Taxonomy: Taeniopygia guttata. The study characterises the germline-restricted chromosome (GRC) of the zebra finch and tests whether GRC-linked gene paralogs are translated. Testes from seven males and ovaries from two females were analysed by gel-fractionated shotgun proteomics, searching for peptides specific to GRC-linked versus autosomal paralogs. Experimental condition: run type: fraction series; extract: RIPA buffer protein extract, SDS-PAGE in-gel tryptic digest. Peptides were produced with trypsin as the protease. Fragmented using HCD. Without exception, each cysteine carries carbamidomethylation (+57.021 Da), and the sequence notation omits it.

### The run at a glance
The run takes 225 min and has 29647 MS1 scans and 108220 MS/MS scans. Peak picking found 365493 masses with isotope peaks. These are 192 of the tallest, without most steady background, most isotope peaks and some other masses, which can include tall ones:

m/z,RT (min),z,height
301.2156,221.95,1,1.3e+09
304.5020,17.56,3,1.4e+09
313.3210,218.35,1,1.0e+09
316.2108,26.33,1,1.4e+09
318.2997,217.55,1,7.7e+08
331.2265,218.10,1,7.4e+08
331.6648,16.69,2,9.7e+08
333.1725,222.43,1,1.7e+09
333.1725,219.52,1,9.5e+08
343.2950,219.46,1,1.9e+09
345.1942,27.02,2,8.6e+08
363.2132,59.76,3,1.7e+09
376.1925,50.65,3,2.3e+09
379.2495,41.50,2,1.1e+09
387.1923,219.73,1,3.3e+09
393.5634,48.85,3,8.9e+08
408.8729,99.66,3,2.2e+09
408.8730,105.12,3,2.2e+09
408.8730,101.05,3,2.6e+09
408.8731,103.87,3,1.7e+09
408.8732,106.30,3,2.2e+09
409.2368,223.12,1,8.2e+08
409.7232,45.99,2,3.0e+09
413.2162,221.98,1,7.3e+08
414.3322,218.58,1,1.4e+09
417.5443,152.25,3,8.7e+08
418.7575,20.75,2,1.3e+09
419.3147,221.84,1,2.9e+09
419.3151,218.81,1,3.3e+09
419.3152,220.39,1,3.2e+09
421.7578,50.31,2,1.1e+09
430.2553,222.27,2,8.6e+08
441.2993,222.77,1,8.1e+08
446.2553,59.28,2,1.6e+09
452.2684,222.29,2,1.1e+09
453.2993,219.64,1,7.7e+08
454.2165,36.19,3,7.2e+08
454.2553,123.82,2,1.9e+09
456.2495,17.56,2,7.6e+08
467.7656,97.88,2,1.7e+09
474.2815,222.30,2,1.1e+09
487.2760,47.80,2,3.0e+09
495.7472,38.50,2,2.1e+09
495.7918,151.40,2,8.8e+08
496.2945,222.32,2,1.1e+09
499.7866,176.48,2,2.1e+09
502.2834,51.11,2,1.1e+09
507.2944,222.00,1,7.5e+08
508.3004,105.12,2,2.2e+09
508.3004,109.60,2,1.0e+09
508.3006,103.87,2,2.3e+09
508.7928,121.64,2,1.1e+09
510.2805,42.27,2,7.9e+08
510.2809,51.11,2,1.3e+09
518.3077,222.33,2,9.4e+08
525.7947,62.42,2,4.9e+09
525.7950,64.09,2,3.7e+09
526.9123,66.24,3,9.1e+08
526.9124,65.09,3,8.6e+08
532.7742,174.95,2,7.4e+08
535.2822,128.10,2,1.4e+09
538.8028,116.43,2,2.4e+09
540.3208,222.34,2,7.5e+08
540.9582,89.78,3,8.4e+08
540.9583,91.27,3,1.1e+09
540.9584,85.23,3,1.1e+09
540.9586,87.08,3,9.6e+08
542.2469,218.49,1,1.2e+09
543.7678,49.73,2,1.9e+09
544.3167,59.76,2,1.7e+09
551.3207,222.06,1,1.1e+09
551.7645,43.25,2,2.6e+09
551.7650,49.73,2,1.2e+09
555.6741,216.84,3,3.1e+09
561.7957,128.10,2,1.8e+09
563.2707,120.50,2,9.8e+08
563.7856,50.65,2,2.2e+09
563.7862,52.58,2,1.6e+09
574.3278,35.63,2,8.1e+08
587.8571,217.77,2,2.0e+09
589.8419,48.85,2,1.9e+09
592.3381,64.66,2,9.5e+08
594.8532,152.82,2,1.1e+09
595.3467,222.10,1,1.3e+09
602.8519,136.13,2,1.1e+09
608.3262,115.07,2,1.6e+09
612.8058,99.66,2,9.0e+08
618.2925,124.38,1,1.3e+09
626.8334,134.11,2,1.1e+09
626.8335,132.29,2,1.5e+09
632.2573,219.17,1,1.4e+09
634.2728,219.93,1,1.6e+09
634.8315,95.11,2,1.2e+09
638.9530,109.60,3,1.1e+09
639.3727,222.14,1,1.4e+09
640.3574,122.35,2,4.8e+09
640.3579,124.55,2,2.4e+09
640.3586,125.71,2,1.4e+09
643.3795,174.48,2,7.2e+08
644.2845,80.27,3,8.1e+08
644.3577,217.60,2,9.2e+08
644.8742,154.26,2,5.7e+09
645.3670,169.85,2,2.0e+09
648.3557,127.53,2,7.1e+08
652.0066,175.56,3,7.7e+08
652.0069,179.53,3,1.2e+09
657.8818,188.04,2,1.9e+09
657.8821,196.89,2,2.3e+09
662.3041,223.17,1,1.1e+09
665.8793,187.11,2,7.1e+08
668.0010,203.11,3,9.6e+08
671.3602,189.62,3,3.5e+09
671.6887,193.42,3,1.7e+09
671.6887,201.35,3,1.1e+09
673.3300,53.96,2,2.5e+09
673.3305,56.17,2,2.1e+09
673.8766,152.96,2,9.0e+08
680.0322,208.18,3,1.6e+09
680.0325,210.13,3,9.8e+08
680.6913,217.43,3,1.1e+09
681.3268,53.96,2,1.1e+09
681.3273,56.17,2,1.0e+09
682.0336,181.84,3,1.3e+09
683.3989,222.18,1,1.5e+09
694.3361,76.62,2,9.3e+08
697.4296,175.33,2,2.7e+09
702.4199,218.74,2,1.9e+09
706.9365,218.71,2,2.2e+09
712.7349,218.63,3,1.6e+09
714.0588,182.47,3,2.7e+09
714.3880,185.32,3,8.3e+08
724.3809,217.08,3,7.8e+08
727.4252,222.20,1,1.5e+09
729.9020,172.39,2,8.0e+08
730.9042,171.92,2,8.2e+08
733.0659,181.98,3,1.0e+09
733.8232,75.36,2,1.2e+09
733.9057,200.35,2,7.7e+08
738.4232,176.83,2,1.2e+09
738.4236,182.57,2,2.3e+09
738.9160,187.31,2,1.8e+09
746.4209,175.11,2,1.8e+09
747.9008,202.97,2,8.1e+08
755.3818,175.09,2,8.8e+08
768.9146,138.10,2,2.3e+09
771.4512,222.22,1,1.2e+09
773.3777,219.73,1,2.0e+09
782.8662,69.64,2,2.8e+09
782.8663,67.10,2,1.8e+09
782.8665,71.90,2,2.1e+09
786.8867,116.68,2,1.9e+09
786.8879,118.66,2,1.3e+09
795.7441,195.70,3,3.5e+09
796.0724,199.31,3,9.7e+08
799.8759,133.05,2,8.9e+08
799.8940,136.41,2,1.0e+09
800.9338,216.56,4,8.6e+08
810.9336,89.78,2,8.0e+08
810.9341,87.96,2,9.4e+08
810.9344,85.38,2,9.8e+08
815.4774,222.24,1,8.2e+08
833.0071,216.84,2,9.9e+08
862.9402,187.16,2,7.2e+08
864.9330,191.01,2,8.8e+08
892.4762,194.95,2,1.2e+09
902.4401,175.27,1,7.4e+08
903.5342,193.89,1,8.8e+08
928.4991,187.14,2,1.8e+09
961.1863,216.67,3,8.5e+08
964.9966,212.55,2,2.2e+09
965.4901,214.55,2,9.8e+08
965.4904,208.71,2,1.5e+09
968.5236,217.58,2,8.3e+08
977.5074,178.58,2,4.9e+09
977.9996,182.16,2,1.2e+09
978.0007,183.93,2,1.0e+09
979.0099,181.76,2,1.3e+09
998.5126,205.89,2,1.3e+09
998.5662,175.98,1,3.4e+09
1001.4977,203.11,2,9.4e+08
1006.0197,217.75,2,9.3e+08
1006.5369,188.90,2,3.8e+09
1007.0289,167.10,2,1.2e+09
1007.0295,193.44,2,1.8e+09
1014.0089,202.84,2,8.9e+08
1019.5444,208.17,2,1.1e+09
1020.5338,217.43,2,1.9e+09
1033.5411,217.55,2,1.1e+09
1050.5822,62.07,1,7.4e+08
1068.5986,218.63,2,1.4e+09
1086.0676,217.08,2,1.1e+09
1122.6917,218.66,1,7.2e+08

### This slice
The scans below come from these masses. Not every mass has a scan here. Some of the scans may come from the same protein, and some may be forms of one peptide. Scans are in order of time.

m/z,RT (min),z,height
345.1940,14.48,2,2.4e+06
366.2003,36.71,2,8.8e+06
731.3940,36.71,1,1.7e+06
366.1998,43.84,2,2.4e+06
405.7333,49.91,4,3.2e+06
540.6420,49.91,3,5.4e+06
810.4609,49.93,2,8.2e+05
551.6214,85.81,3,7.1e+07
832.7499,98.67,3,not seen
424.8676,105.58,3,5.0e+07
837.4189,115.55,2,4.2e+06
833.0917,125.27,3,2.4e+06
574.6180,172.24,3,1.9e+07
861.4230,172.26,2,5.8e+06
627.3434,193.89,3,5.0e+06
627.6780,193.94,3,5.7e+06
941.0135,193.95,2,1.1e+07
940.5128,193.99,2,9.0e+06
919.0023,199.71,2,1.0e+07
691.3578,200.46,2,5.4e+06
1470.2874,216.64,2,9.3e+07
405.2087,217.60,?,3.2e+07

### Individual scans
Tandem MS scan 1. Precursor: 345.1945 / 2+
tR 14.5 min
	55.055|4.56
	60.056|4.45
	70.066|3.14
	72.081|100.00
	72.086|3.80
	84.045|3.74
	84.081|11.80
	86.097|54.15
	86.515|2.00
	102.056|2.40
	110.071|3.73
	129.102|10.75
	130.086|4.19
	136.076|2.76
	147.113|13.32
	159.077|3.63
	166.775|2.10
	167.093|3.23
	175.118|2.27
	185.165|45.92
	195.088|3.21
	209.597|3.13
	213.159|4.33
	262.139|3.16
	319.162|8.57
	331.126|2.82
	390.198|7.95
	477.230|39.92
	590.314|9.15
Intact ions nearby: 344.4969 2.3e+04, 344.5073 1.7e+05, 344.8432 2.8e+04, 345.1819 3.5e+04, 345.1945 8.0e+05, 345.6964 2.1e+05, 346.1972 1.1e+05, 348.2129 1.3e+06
Match: VLSAGDK
Confidence in the match: 99%
Not ruled out: none
Source protein: Hemoglobin alpha, subunit A (HBAA, B5G3P7) (or a close relative)
Identified fragments:
72.081 immonium V
86.097 immonium L/I
185.165 a2
477.230 y5
147.113 y1
84.081 immonium K-NH3
129.102 y1-H2O
590.314 y6
319.162 y3
390.198 y4
213.159 b2
130.086 y1-NH3
159.077 internal SA
262.139 y2
331.126 internal SAGD

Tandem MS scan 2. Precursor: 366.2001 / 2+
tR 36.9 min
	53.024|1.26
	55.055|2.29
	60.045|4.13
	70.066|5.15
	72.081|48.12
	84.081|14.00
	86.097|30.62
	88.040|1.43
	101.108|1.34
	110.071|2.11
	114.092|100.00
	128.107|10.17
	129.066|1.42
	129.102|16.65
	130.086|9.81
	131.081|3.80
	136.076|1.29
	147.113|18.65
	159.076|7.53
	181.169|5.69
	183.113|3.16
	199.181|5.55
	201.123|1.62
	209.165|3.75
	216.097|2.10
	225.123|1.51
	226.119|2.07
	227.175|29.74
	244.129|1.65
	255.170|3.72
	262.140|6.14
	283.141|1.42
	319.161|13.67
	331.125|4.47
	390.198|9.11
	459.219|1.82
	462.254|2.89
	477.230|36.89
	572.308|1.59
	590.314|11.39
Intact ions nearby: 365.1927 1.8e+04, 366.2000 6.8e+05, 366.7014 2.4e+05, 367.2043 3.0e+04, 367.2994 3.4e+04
Compared with scan 1, the neutral mass is about 42.01 Da heavier. The peaks in common include scan 1's y1, y2, y3, y4, y5 and y6. Shifted by that mass: that scan's b2 to 255.170.
Match: [+42.0106]-VLSAGDK
Confidence in the match: 99%
Not ruled out: none
Source protein: Hemoglobin alpha, subunit A (HBAA, B5G3P7) (or a close relative)
Identified fragments:
114.092 a1
72.081 immonium V
477.230 y5
86.097 immonium L/I
227.175 a2
147.113 y1
129.102 y1-H2O
84.081 immonium K-NH3
319.161 y3
590.314 y6
130.086 y1-NH3
390.198 y4
159.076 internal SA
262.140 y2
331.125 internal SAGD
60.045 immonium S
131.081 internal SA-CO
255.170 b2
183.113 internal LS-H2O
216.097 internal SAG
459.219 y5-H2O
244.129 y2-H2O
201.123 internal LS
572.308 y6-H2O
88.040 immonium D
129.066 internal AG
101.108 immonium K

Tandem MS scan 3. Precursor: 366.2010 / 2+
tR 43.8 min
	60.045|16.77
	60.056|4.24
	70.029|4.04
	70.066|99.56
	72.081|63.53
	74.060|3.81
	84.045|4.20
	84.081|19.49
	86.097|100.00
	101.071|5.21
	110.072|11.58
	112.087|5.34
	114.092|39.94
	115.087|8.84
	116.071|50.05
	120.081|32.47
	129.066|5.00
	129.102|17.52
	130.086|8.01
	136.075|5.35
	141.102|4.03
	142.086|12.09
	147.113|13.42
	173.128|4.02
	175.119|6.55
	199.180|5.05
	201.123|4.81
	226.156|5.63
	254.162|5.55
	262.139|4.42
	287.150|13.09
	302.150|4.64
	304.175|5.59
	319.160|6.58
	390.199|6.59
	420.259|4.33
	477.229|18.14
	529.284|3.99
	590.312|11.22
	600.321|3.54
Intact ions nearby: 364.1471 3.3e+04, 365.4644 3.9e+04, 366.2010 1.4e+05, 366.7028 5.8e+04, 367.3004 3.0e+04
Same precursor as scan 2, but 7 min later. The peaks in common include that scan's y1, y2, y3, y4, y5 and y6.
Match: [+42.0106]-VLSAGDK
Confidence in the match: 99%
Not ruled out: none
Source protein: Hemoglobin alpha, subunit A (HBAA, B5G3P7) (or a close relative)
Identified fragments:
86.097 immonium L/I
72.081 immonium V
114.092 a1
84.081 immonium K-NH3
477.229 y5
129.102 y1-H2O
60.045 immonium S
147.113 y1
287.150 y6-NH3 2+
142.086 b1
590.312 y6
130.086 y1-NH3
390.199 y4
319.160 y3
101.071 internal AG-CO
129.066 internal AG
201.123 internal LS
262.139 y2
173.128 internal LS-CO

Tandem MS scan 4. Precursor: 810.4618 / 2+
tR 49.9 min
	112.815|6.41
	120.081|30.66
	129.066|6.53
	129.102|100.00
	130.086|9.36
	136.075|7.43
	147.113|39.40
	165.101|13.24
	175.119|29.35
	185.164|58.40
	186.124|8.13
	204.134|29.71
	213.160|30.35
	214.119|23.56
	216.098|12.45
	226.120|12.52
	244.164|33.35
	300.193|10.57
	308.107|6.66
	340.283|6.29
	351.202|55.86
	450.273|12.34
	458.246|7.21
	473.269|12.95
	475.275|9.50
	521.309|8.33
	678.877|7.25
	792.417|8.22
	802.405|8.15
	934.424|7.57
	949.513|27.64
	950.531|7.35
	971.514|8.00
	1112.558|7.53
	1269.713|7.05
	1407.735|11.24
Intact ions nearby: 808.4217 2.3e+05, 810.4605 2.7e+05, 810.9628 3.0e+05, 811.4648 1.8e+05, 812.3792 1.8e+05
Relative to scan 1, the neutral mass is about 930.53 Da heavier. Shared peaks include scan 1's b2 and y1. Shifted by that mass: scan 1's y5 to 1407.735 (y14 here).
Match: VLSAGDKSNVKAVFGK
Confidence in the match: 99%
Not ruled out: none
Source protein: Hemoglobin alpha, subunit A (HBAA, B5G3P7) (or a close relative)
Identified fragments:
129.102 y1-H2O
185.164 a2
351.202 y3
147.113 y1
120.081 immonium F
213.160 b2
204.134 y2
214.119 internal NV
216.098 internal SAG
450.273 y4
1407.735 y14
300.193 b3
475.275 y9 2+
130.086 y1-NH3
521.309 y5
186.124 y2-H2O
971.514 b10
1269.713 b13
129.066 internal AG

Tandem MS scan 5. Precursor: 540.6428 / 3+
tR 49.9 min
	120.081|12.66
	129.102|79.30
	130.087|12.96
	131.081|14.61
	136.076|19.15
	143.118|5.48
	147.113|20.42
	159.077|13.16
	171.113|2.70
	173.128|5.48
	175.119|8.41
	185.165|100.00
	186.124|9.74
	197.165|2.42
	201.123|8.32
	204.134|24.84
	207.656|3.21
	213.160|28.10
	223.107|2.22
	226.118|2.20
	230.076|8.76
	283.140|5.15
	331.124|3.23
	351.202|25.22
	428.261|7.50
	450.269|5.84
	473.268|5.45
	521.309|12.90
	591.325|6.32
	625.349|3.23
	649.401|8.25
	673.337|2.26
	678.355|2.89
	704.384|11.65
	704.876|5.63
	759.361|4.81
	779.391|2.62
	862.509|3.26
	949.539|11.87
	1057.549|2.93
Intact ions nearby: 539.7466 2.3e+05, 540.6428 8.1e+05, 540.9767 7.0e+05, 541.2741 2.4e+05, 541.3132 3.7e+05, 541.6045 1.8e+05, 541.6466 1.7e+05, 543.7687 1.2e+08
The same neutral mass as scan 4, at another charge and at about the same time. The peaks in common include scan 4's b2, y1, y2, y3, y4 and y5.
Match: VLSAGDKSNVKAVFGK
Confidence in the match: 99%
Not ruled out: none
Source protein: Hemoglobin alpha, subunit A (HBAA, B5G3P7) (or a close relative)
Identified fragments:
185.165 a2
129.102 y1-H2O
213.160 b2
351.202 y3
204.134 y2
147.113 y1
131.081 internal SA-CO
159.077 internal SA
130.087 y1-NH3
521.309 y5
120.081 immonium F
949.539 y9
704.384 y14 2+
186.124 y2-H2O
201.123 internal LS
649.401 y6
450.269 y4
143.118 internal AV-CO
173.128 internal LS-CO
862.509 y8
331.124 internal SAGD
625.349 y12 2+
171.113 internal AV

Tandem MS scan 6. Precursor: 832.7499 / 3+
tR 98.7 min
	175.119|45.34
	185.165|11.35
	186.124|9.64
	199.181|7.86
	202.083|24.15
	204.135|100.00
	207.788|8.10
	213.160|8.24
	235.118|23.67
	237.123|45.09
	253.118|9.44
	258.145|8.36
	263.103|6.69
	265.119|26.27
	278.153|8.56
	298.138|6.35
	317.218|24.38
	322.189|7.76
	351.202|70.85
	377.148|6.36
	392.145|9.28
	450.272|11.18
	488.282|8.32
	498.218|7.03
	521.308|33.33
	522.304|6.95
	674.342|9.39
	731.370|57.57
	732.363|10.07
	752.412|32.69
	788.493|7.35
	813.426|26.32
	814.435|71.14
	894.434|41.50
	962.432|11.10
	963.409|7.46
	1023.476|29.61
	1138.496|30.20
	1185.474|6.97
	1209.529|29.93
Match: SNVKAVFGKIGGQ[+0.9840]ADEYGADALER
Confidence in the match: 50%
Not ruled out: SNVKAVFGKIGGQADEYGADALER isolated at M+1, probability 30%; SN[+0.9840]VKAVFGKIGGQADEYGADALER, probability 10%
Source protein: Hemoglobin alpha, subunit A (HBAA, B5G3P7) (or a close relative)
Identified fragments (first sequence):
731.370 y7
175.119 y1
894.434 y8
1138.496 y10
1209.529 y11
1023.476 y9
202.083 b2
674.342 y6
488.282 y4

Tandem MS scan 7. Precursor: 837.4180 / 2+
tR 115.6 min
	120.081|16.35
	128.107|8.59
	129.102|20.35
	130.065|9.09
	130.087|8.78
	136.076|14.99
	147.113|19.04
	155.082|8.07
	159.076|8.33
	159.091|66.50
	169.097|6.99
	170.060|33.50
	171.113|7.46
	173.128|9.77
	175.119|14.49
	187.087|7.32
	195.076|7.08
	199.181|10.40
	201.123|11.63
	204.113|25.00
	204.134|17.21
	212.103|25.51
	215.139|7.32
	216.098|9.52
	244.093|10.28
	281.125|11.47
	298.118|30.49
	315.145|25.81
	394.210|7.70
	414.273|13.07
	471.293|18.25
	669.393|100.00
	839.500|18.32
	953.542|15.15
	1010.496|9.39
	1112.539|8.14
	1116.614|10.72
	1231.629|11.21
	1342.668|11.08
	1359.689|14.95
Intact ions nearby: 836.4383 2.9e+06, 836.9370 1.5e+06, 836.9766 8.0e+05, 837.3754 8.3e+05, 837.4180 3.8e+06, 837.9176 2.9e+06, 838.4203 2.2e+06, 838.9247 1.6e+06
Match: WQQDYNGLPTGPLGK
Confidence in the match: 99%
Not ruled out: none
Source protein: Distal membrane arm assembly component 2 like (DMAC2L, H0ZSH6)
Identified fragments:
669.393 y7
159.091 immonium W
298.118 b2-NH3
315.145 b2
129.102 y1-H2O
147.113 y1
839.500 y9
471.293 y5
204.134 y2
953.542 y10
136.076 immonium Y
1359.689 y13
414.273 y4
1231.629 y12
1342.668 y13-NH3
1116.614 y11
244.093 internal QD
216.098 internal QD-CO
130.087 y1-NH3
159.076 internal TG
155.082 internal GP
171.113 internal GL

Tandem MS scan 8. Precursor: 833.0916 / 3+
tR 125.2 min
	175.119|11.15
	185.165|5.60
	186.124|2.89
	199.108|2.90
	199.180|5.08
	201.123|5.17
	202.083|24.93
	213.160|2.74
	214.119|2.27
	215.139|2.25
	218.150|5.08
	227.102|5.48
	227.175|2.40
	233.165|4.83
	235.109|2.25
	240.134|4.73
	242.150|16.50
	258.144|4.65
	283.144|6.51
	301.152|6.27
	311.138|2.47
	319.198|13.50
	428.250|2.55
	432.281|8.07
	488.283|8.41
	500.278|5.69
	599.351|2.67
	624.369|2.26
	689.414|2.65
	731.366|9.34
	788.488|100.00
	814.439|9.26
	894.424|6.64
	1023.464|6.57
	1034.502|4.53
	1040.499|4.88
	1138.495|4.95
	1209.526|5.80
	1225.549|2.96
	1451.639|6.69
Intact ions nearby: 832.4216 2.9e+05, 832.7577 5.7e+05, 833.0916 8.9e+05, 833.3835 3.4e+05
Match: SNVKAVFGKIGGQADEYGADALER isolated at M+2
Confidence in the match: 98%
Not ruled out: none
Source protein: Hemoglobin alpha, subunit A (HBAA, B5G3P7) (or a close relative)
Identified fragments:
202.083 b2
175.119 y1
731.366 y7
488.283 y4
1451.639 y14
894.424 y8
1023.464 y9
283.144 b3-H2O
301.152 b3
1209.526 y11
500.278 b5
1138.495 y10
599.351 b6

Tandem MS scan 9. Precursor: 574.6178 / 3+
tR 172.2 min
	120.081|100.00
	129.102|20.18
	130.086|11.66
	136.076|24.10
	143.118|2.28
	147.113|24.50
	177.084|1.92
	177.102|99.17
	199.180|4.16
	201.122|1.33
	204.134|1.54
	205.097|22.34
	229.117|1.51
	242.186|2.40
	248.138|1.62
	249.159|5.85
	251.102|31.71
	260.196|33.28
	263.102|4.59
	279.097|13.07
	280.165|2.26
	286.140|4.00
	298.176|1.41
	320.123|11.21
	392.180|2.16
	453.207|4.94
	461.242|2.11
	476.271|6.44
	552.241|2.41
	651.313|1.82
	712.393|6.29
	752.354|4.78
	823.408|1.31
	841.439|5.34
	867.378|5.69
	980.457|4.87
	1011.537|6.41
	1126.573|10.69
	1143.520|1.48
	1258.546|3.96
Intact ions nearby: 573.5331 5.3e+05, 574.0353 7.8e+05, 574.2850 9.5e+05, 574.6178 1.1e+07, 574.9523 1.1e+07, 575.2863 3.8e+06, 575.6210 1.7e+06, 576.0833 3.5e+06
Match: GFDYLDGLEHVTDIK
Confidence in the match: 99%
Not ruled out: none
Source protein: Distal membrane arm assembly component 2 like (DMAC2L, H0ZSH6)
Identified fragments:
120.081 immonium F
177.102 a2
260.196 y2
251.102 internal DY-CO
147.113 y1
136.076 immonium Y
205.097 b2
129.102 y1-H2O
279.097 internal DY
130.086 y1-NH3
320.123 b3
1126.573 y10
476.271 y4
1011.537 y9
712.393 y6
841.439 y7
453.207 internal HVTD
263.102 internal FD
286.140 internal LDG
242.186 y2-H2O
392.180 internal DYL
229.117 internal LD
201.122 internal VT

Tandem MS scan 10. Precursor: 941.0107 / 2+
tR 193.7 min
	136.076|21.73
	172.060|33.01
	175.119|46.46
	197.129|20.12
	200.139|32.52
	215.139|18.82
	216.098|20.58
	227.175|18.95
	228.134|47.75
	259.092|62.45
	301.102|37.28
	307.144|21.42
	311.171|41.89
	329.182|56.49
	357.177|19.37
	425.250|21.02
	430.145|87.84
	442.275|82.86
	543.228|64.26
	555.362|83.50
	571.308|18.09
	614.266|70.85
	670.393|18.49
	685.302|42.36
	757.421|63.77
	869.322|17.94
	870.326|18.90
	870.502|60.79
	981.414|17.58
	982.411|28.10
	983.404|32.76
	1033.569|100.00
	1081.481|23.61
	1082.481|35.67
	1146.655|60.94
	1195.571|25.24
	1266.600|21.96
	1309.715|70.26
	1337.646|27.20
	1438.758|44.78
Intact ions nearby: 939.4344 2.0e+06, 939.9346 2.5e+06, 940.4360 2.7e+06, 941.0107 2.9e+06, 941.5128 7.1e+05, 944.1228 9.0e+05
Match: LTNLEYLYLSDLPGIR isolated at M+1
Confidence in the match: 99%
Not ruled out: none
Source protein: Distal membrane arm assembly component 2 like (DMAC2L, H0ZSH6)
Identified fragments:
1033.569 y9
555.362 y5
442.275 y4
1309.715 y11
757.421 y7
1146.655 y10
870.502 y8
329.182 b3
228.134 internal NL
175.119 y1
1438.758 b12
311.171 b3-H2O
200.139 internal NL-CO
136.076 immonium Y
425.250 y4-NH3
216.098 internal TN
197.129 b2-H2O
357.177 internal NLE
215.139 b2
670.393 y6
571.308 b5

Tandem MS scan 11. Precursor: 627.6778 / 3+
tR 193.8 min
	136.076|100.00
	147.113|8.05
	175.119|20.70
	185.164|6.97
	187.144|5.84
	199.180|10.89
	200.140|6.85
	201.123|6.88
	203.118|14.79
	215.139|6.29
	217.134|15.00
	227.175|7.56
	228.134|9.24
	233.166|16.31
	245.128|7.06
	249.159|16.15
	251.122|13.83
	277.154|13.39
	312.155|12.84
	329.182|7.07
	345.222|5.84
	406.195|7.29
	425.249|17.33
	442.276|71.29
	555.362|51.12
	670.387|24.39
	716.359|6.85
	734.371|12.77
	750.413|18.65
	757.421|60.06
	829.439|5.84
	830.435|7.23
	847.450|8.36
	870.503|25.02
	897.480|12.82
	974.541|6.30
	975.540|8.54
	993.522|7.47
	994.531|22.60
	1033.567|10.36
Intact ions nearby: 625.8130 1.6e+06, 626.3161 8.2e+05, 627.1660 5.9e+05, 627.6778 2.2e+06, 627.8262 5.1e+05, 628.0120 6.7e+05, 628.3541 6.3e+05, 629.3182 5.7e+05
Match: LTNLEYLYLSDLPGIR isolated at M+1
Confidence in the match: 99%
Not ruled out: none
Source protein: Distal membrane arm assembly component 2 like (DMAC2L, H0ZSH6)
Identified fragments:
136.076 immonium Y
442.276 y4
757.421 y7
555.362 y5
870.503 y8
670.387 y6
175.119 y1
425.249 y4-NH3
249.159 internal YL-CO
277.154 internal YL
312.155 b3-NH3
734.371 b6
1033.567 y9
228.134 internal NL
847.450 b7
406.195 internal LEY
830.435 b7-NH3
329.182 b3
201.123 internal LS
200.140 internal NL-CO
716.359 b6-H2O
215.139 b2
345.222 y3
829.439 b7-H2O
187.144 a2

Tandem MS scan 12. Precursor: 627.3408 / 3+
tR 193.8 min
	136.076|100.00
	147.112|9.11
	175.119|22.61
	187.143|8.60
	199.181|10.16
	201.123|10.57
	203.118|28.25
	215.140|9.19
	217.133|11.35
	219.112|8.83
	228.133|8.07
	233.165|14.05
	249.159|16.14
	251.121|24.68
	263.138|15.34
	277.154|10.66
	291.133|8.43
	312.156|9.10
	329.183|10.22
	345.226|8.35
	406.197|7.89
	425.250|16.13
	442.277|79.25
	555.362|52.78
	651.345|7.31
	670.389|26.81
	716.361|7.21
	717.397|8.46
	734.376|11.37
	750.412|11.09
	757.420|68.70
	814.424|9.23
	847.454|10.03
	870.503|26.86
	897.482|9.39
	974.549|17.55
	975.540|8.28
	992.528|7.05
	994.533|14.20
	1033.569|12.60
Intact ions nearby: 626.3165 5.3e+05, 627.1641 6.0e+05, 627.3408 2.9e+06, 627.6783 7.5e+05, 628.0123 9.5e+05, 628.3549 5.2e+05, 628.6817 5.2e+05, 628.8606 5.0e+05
Match: LTNLEYLYLSDLPGIR
Confidence in the match: 99%
Not ruled out: none
Source protein: Distal membrane arm assembly component 2 like (DMAC2L, H0ZSH6)
Identified fragments:
136.076 immonium Y
442.277 y4
757.420 y7
555.362 y5
870.503 y8
670.389 y6
175.119 y1
249.159 internal YL-CO
425.250 y4-NH3
1033.569 y9
734.376 b6
277.154 internal YL
201.123 internal LS
329.183 b3
847.454 b7
215.140 b2
312.156 b3-NH3
187.143 a2
345.226 y3
228.133 internal NL
406.197 internal LEY
716.361 b6-H2O

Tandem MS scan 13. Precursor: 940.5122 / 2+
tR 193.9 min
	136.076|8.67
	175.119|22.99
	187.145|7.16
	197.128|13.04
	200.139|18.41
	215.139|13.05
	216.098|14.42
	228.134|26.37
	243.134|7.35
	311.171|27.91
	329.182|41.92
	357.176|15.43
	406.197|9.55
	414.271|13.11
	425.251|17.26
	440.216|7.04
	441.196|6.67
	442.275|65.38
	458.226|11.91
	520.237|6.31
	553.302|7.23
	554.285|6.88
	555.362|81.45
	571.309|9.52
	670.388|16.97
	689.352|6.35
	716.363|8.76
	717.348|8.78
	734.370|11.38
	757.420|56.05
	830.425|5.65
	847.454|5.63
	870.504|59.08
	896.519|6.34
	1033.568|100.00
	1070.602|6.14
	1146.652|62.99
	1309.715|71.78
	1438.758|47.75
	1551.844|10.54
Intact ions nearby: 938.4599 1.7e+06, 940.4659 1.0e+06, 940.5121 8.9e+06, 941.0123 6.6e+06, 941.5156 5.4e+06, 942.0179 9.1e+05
Same neutral mass as scan 12, in a different charge state and at about the same time. The peaks in common include that scan's b7, y1, y4, y5, y6, y7, y8 and y9.
Match: LTNLEYLYLSDLPGIR
Confidence in the match: 99%
Not ruled out: none
Source protein: Distal membrane arm assembly component 2 like (DMAC2L, H0ZSH6)
Identified fragments:
1033.568 y9
555.362 y5
1309.715 y11
442.275 y4
1146.652 y10
870.504 y8
757.420 y7
1438.758 b12
329.182 b3
311.171 b3-H2O
228.134 internal NL
175.119 y1
200.139 internal NL-CO
425.251 y4-NH3
670.388 y6
357.176 internal NLE
216.098 internal TN
215.139 b2
197.128 b2-H2O
458.226 internal TNLE
734.370 b6
1551.844 y13
406.197 internal LEY
571.309 b5
717.348 b6-NH3
716.363 b6-H2O
136.076 immonium Y
243.134 internal LE
553.302 b5-H2O
187.145 a2
440.216 internal YLY
554.285 b5-NH3
520.237 internal NLEY
830.425 b7-NH3
847.454 b7

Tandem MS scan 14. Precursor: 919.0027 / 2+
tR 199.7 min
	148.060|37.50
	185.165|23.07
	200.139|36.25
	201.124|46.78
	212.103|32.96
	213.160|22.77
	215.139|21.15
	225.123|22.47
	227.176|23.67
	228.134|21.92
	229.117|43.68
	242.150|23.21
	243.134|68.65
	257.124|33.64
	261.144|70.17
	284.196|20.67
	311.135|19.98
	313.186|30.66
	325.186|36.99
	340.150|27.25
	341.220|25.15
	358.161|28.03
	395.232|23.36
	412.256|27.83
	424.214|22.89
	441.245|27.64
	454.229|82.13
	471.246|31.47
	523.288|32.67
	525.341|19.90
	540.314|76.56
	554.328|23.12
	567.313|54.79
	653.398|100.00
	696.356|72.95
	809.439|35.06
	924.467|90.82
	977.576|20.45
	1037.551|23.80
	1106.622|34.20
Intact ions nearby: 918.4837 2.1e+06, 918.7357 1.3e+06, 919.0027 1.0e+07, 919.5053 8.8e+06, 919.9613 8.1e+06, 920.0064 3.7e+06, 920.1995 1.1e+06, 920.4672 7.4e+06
Match: VLQQALPNLELELDLE
Confidence in the match: 98%
Not ruled out: none
Source protein: Distal membrane arm assembly component 2 like (DMAC2L, H0ZSH6)
Identified fragments:
653.398 b6
454.229 internal PNLE
540.314 b5
696.356 internal PNLELE
261.144 y2
243.134 y2-H2O
567.313 internal PNLEL
148.060 y1
325.186 internal LPN
1106.622 b10
523.288 b5-NH3
471.246 y4-H2O
313.186 internal QAL
358.161 y3-H2O
441.245 internal LQQA
341.220 b3
185.165 a2
213.160 b2
977.576 b9

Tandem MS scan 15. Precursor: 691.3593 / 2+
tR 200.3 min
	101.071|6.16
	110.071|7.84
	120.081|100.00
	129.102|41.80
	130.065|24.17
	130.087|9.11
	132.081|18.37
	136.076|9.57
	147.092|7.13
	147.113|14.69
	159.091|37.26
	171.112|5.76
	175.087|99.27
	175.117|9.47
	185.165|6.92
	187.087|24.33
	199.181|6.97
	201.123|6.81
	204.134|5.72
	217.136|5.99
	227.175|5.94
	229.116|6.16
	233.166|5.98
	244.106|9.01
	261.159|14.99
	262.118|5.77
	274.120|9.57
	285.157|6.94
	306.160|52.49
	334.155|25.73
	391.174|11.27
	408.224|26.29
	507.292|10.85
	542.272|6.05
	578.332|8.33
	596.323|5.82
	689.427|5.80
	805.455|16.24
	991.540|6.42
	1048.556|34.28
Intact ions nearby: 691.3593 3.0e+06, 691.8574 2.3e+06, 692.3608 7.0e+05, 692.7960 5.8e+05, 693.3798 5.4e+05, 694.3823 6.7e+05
Match: FWGWLNAVFNK
Confidence in the match: 99%
Not ruled out: none
Source protein: Distal membrane arm assembly component 2 like (DMAC2L, H0ZSH6)
Identified fragments:
120.081 immonium F
306.160 a2
129.102 y1-H2O
159.091 immonium W
1048.556 y9
408.224 y3
334.155 b2
805.455 y7
147.113 y1
391.174 b3
507.292 y4
130.087 y1-NH3
244.106 internal WG
578.332 y5
285.157 internal NAV
991.540 y8
262.118 internal FN
171.112 internal AV

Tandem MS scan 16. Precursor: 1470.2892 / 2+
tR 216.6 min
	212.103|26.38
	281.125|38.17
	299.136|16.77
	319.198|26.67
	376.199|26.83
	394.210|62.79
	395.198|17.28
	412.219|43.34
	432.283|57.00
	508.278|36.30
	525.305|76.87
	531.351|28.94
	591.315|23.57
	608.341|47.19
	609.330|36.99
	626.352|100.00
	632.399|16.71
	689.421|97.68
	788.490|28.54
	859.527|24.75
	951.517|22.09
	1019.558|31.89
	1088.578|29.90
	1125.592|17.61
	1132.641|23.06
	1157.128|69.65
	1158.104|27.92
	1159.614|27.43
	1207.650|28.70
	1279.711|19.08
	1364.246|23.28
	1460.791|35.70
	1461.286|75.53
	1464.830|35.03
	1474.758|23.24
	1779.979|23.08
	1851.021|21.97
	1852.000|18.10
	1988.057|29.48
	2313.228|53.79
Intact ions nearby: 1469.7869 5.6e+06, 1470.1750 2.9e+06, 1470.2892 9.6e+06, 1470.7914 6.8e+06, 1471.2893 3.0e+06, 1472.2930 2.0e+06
Match: NPSLLTPEVHASLDKFLCAVDTVLTAK
Confidence in the match: 99%
Not ruled out: none
Source protein: a variant or close relative of Hemoglobin alpha, subunit A (HBAA, B5G3P7)
Identified fragments:
626.352 b6
525.305 b5
1461.286 p-H2O 2+
394.210 b4-H2O
432.283 y4
608.341 b6-H2O
412.219 b4
281.125 b3-H2O
609.330 b6-NH3
508.278 b5-NH3
1088.578 b10
531.351 y5
1159.614 b11
319.198 y3
212.103 b2
1474.758 b14
951.517 b9
1852.000 y17
395.198 b4-NH3
299.136 b3
632.399 y6

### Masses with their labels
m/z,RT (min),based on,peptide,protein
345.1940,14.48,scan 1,VLSAGDK,HBAA (or a close relative)
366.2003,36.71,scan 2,[+42.0106]-VLSAGDK,HBAA (or a close relative)
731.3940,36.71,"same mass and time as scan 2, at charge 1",[+42.0106]-VLSAGDK,HBAA (or a close relative)
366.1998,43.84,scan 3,[+42.0106]-VLSAGDK,HBAA (or a close relative)
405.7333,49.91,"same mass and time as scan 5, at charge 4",VLSAGDKSNVKAVFGK,HBAA (or a close relative)
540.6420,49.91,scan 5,VLSAGDKSNVKAVFGK,HBAA (or a close relative)
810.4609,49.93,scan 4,VLSAGDKSNVKAVFGK,HBAA (or a close relative)
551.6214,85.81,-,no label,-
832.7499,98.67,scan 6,SNVKAVFGKIGGQ[+0.9840]ADEYGADALER (uncertain),HBAA (or a close relative)
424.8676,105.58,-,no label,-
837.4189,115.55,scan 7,WQQDYNGLPTGPLGK,DMAC2L
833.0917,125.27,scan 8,SNVKAVFGKIGGQADEYGADALER isolated at M+2,HBAA (or a close relative)
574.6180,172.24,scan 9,GFDYLDGLEHVTDIK,DMAC2L
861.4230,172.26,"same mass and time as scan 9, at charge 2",GFDYLDGLEHVTDIK,DMAC2L
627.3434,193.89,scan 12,LTNLEYLYLSDLPGIR,DMAC2L
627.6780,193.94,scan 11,LTNLEYLYLSDLPGIR isolated at M+1,DMAC2L
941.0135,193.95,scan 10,LTNLEYLYLSDLPGIR isolated at M+1,DMAC2L
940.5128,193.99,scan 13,LTNLEYLYLSDLPGIR,DMAC2L
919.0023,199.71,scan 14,VLQQALPNLELELDLE,DMAC2L
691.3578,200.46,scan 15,FWGWLNAVFNK,DMAC2L
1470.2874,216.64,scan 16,NPSLLTPEVHASLDKFLCAVDTVLTAK,a variant or close relative of HBAA
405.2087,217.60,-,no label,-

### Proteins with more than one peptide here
- Scans 1, 2, 3, 4, 5, 6, 8 and 16: 4 peptides of Hemoglobin alpha, subunit A (HBAA, B5G3P7) or of its close relatives.
- Scans 7, 9, 10, 11, 12, 13, 14 and 15: 5 peptides of Distal membrane arm assembly component 2 like (DMAC2L, H0ZSH6). These scans cover residues 21-31, 65-79, 96-110, 157-172 and 180-195 of its 195 residues.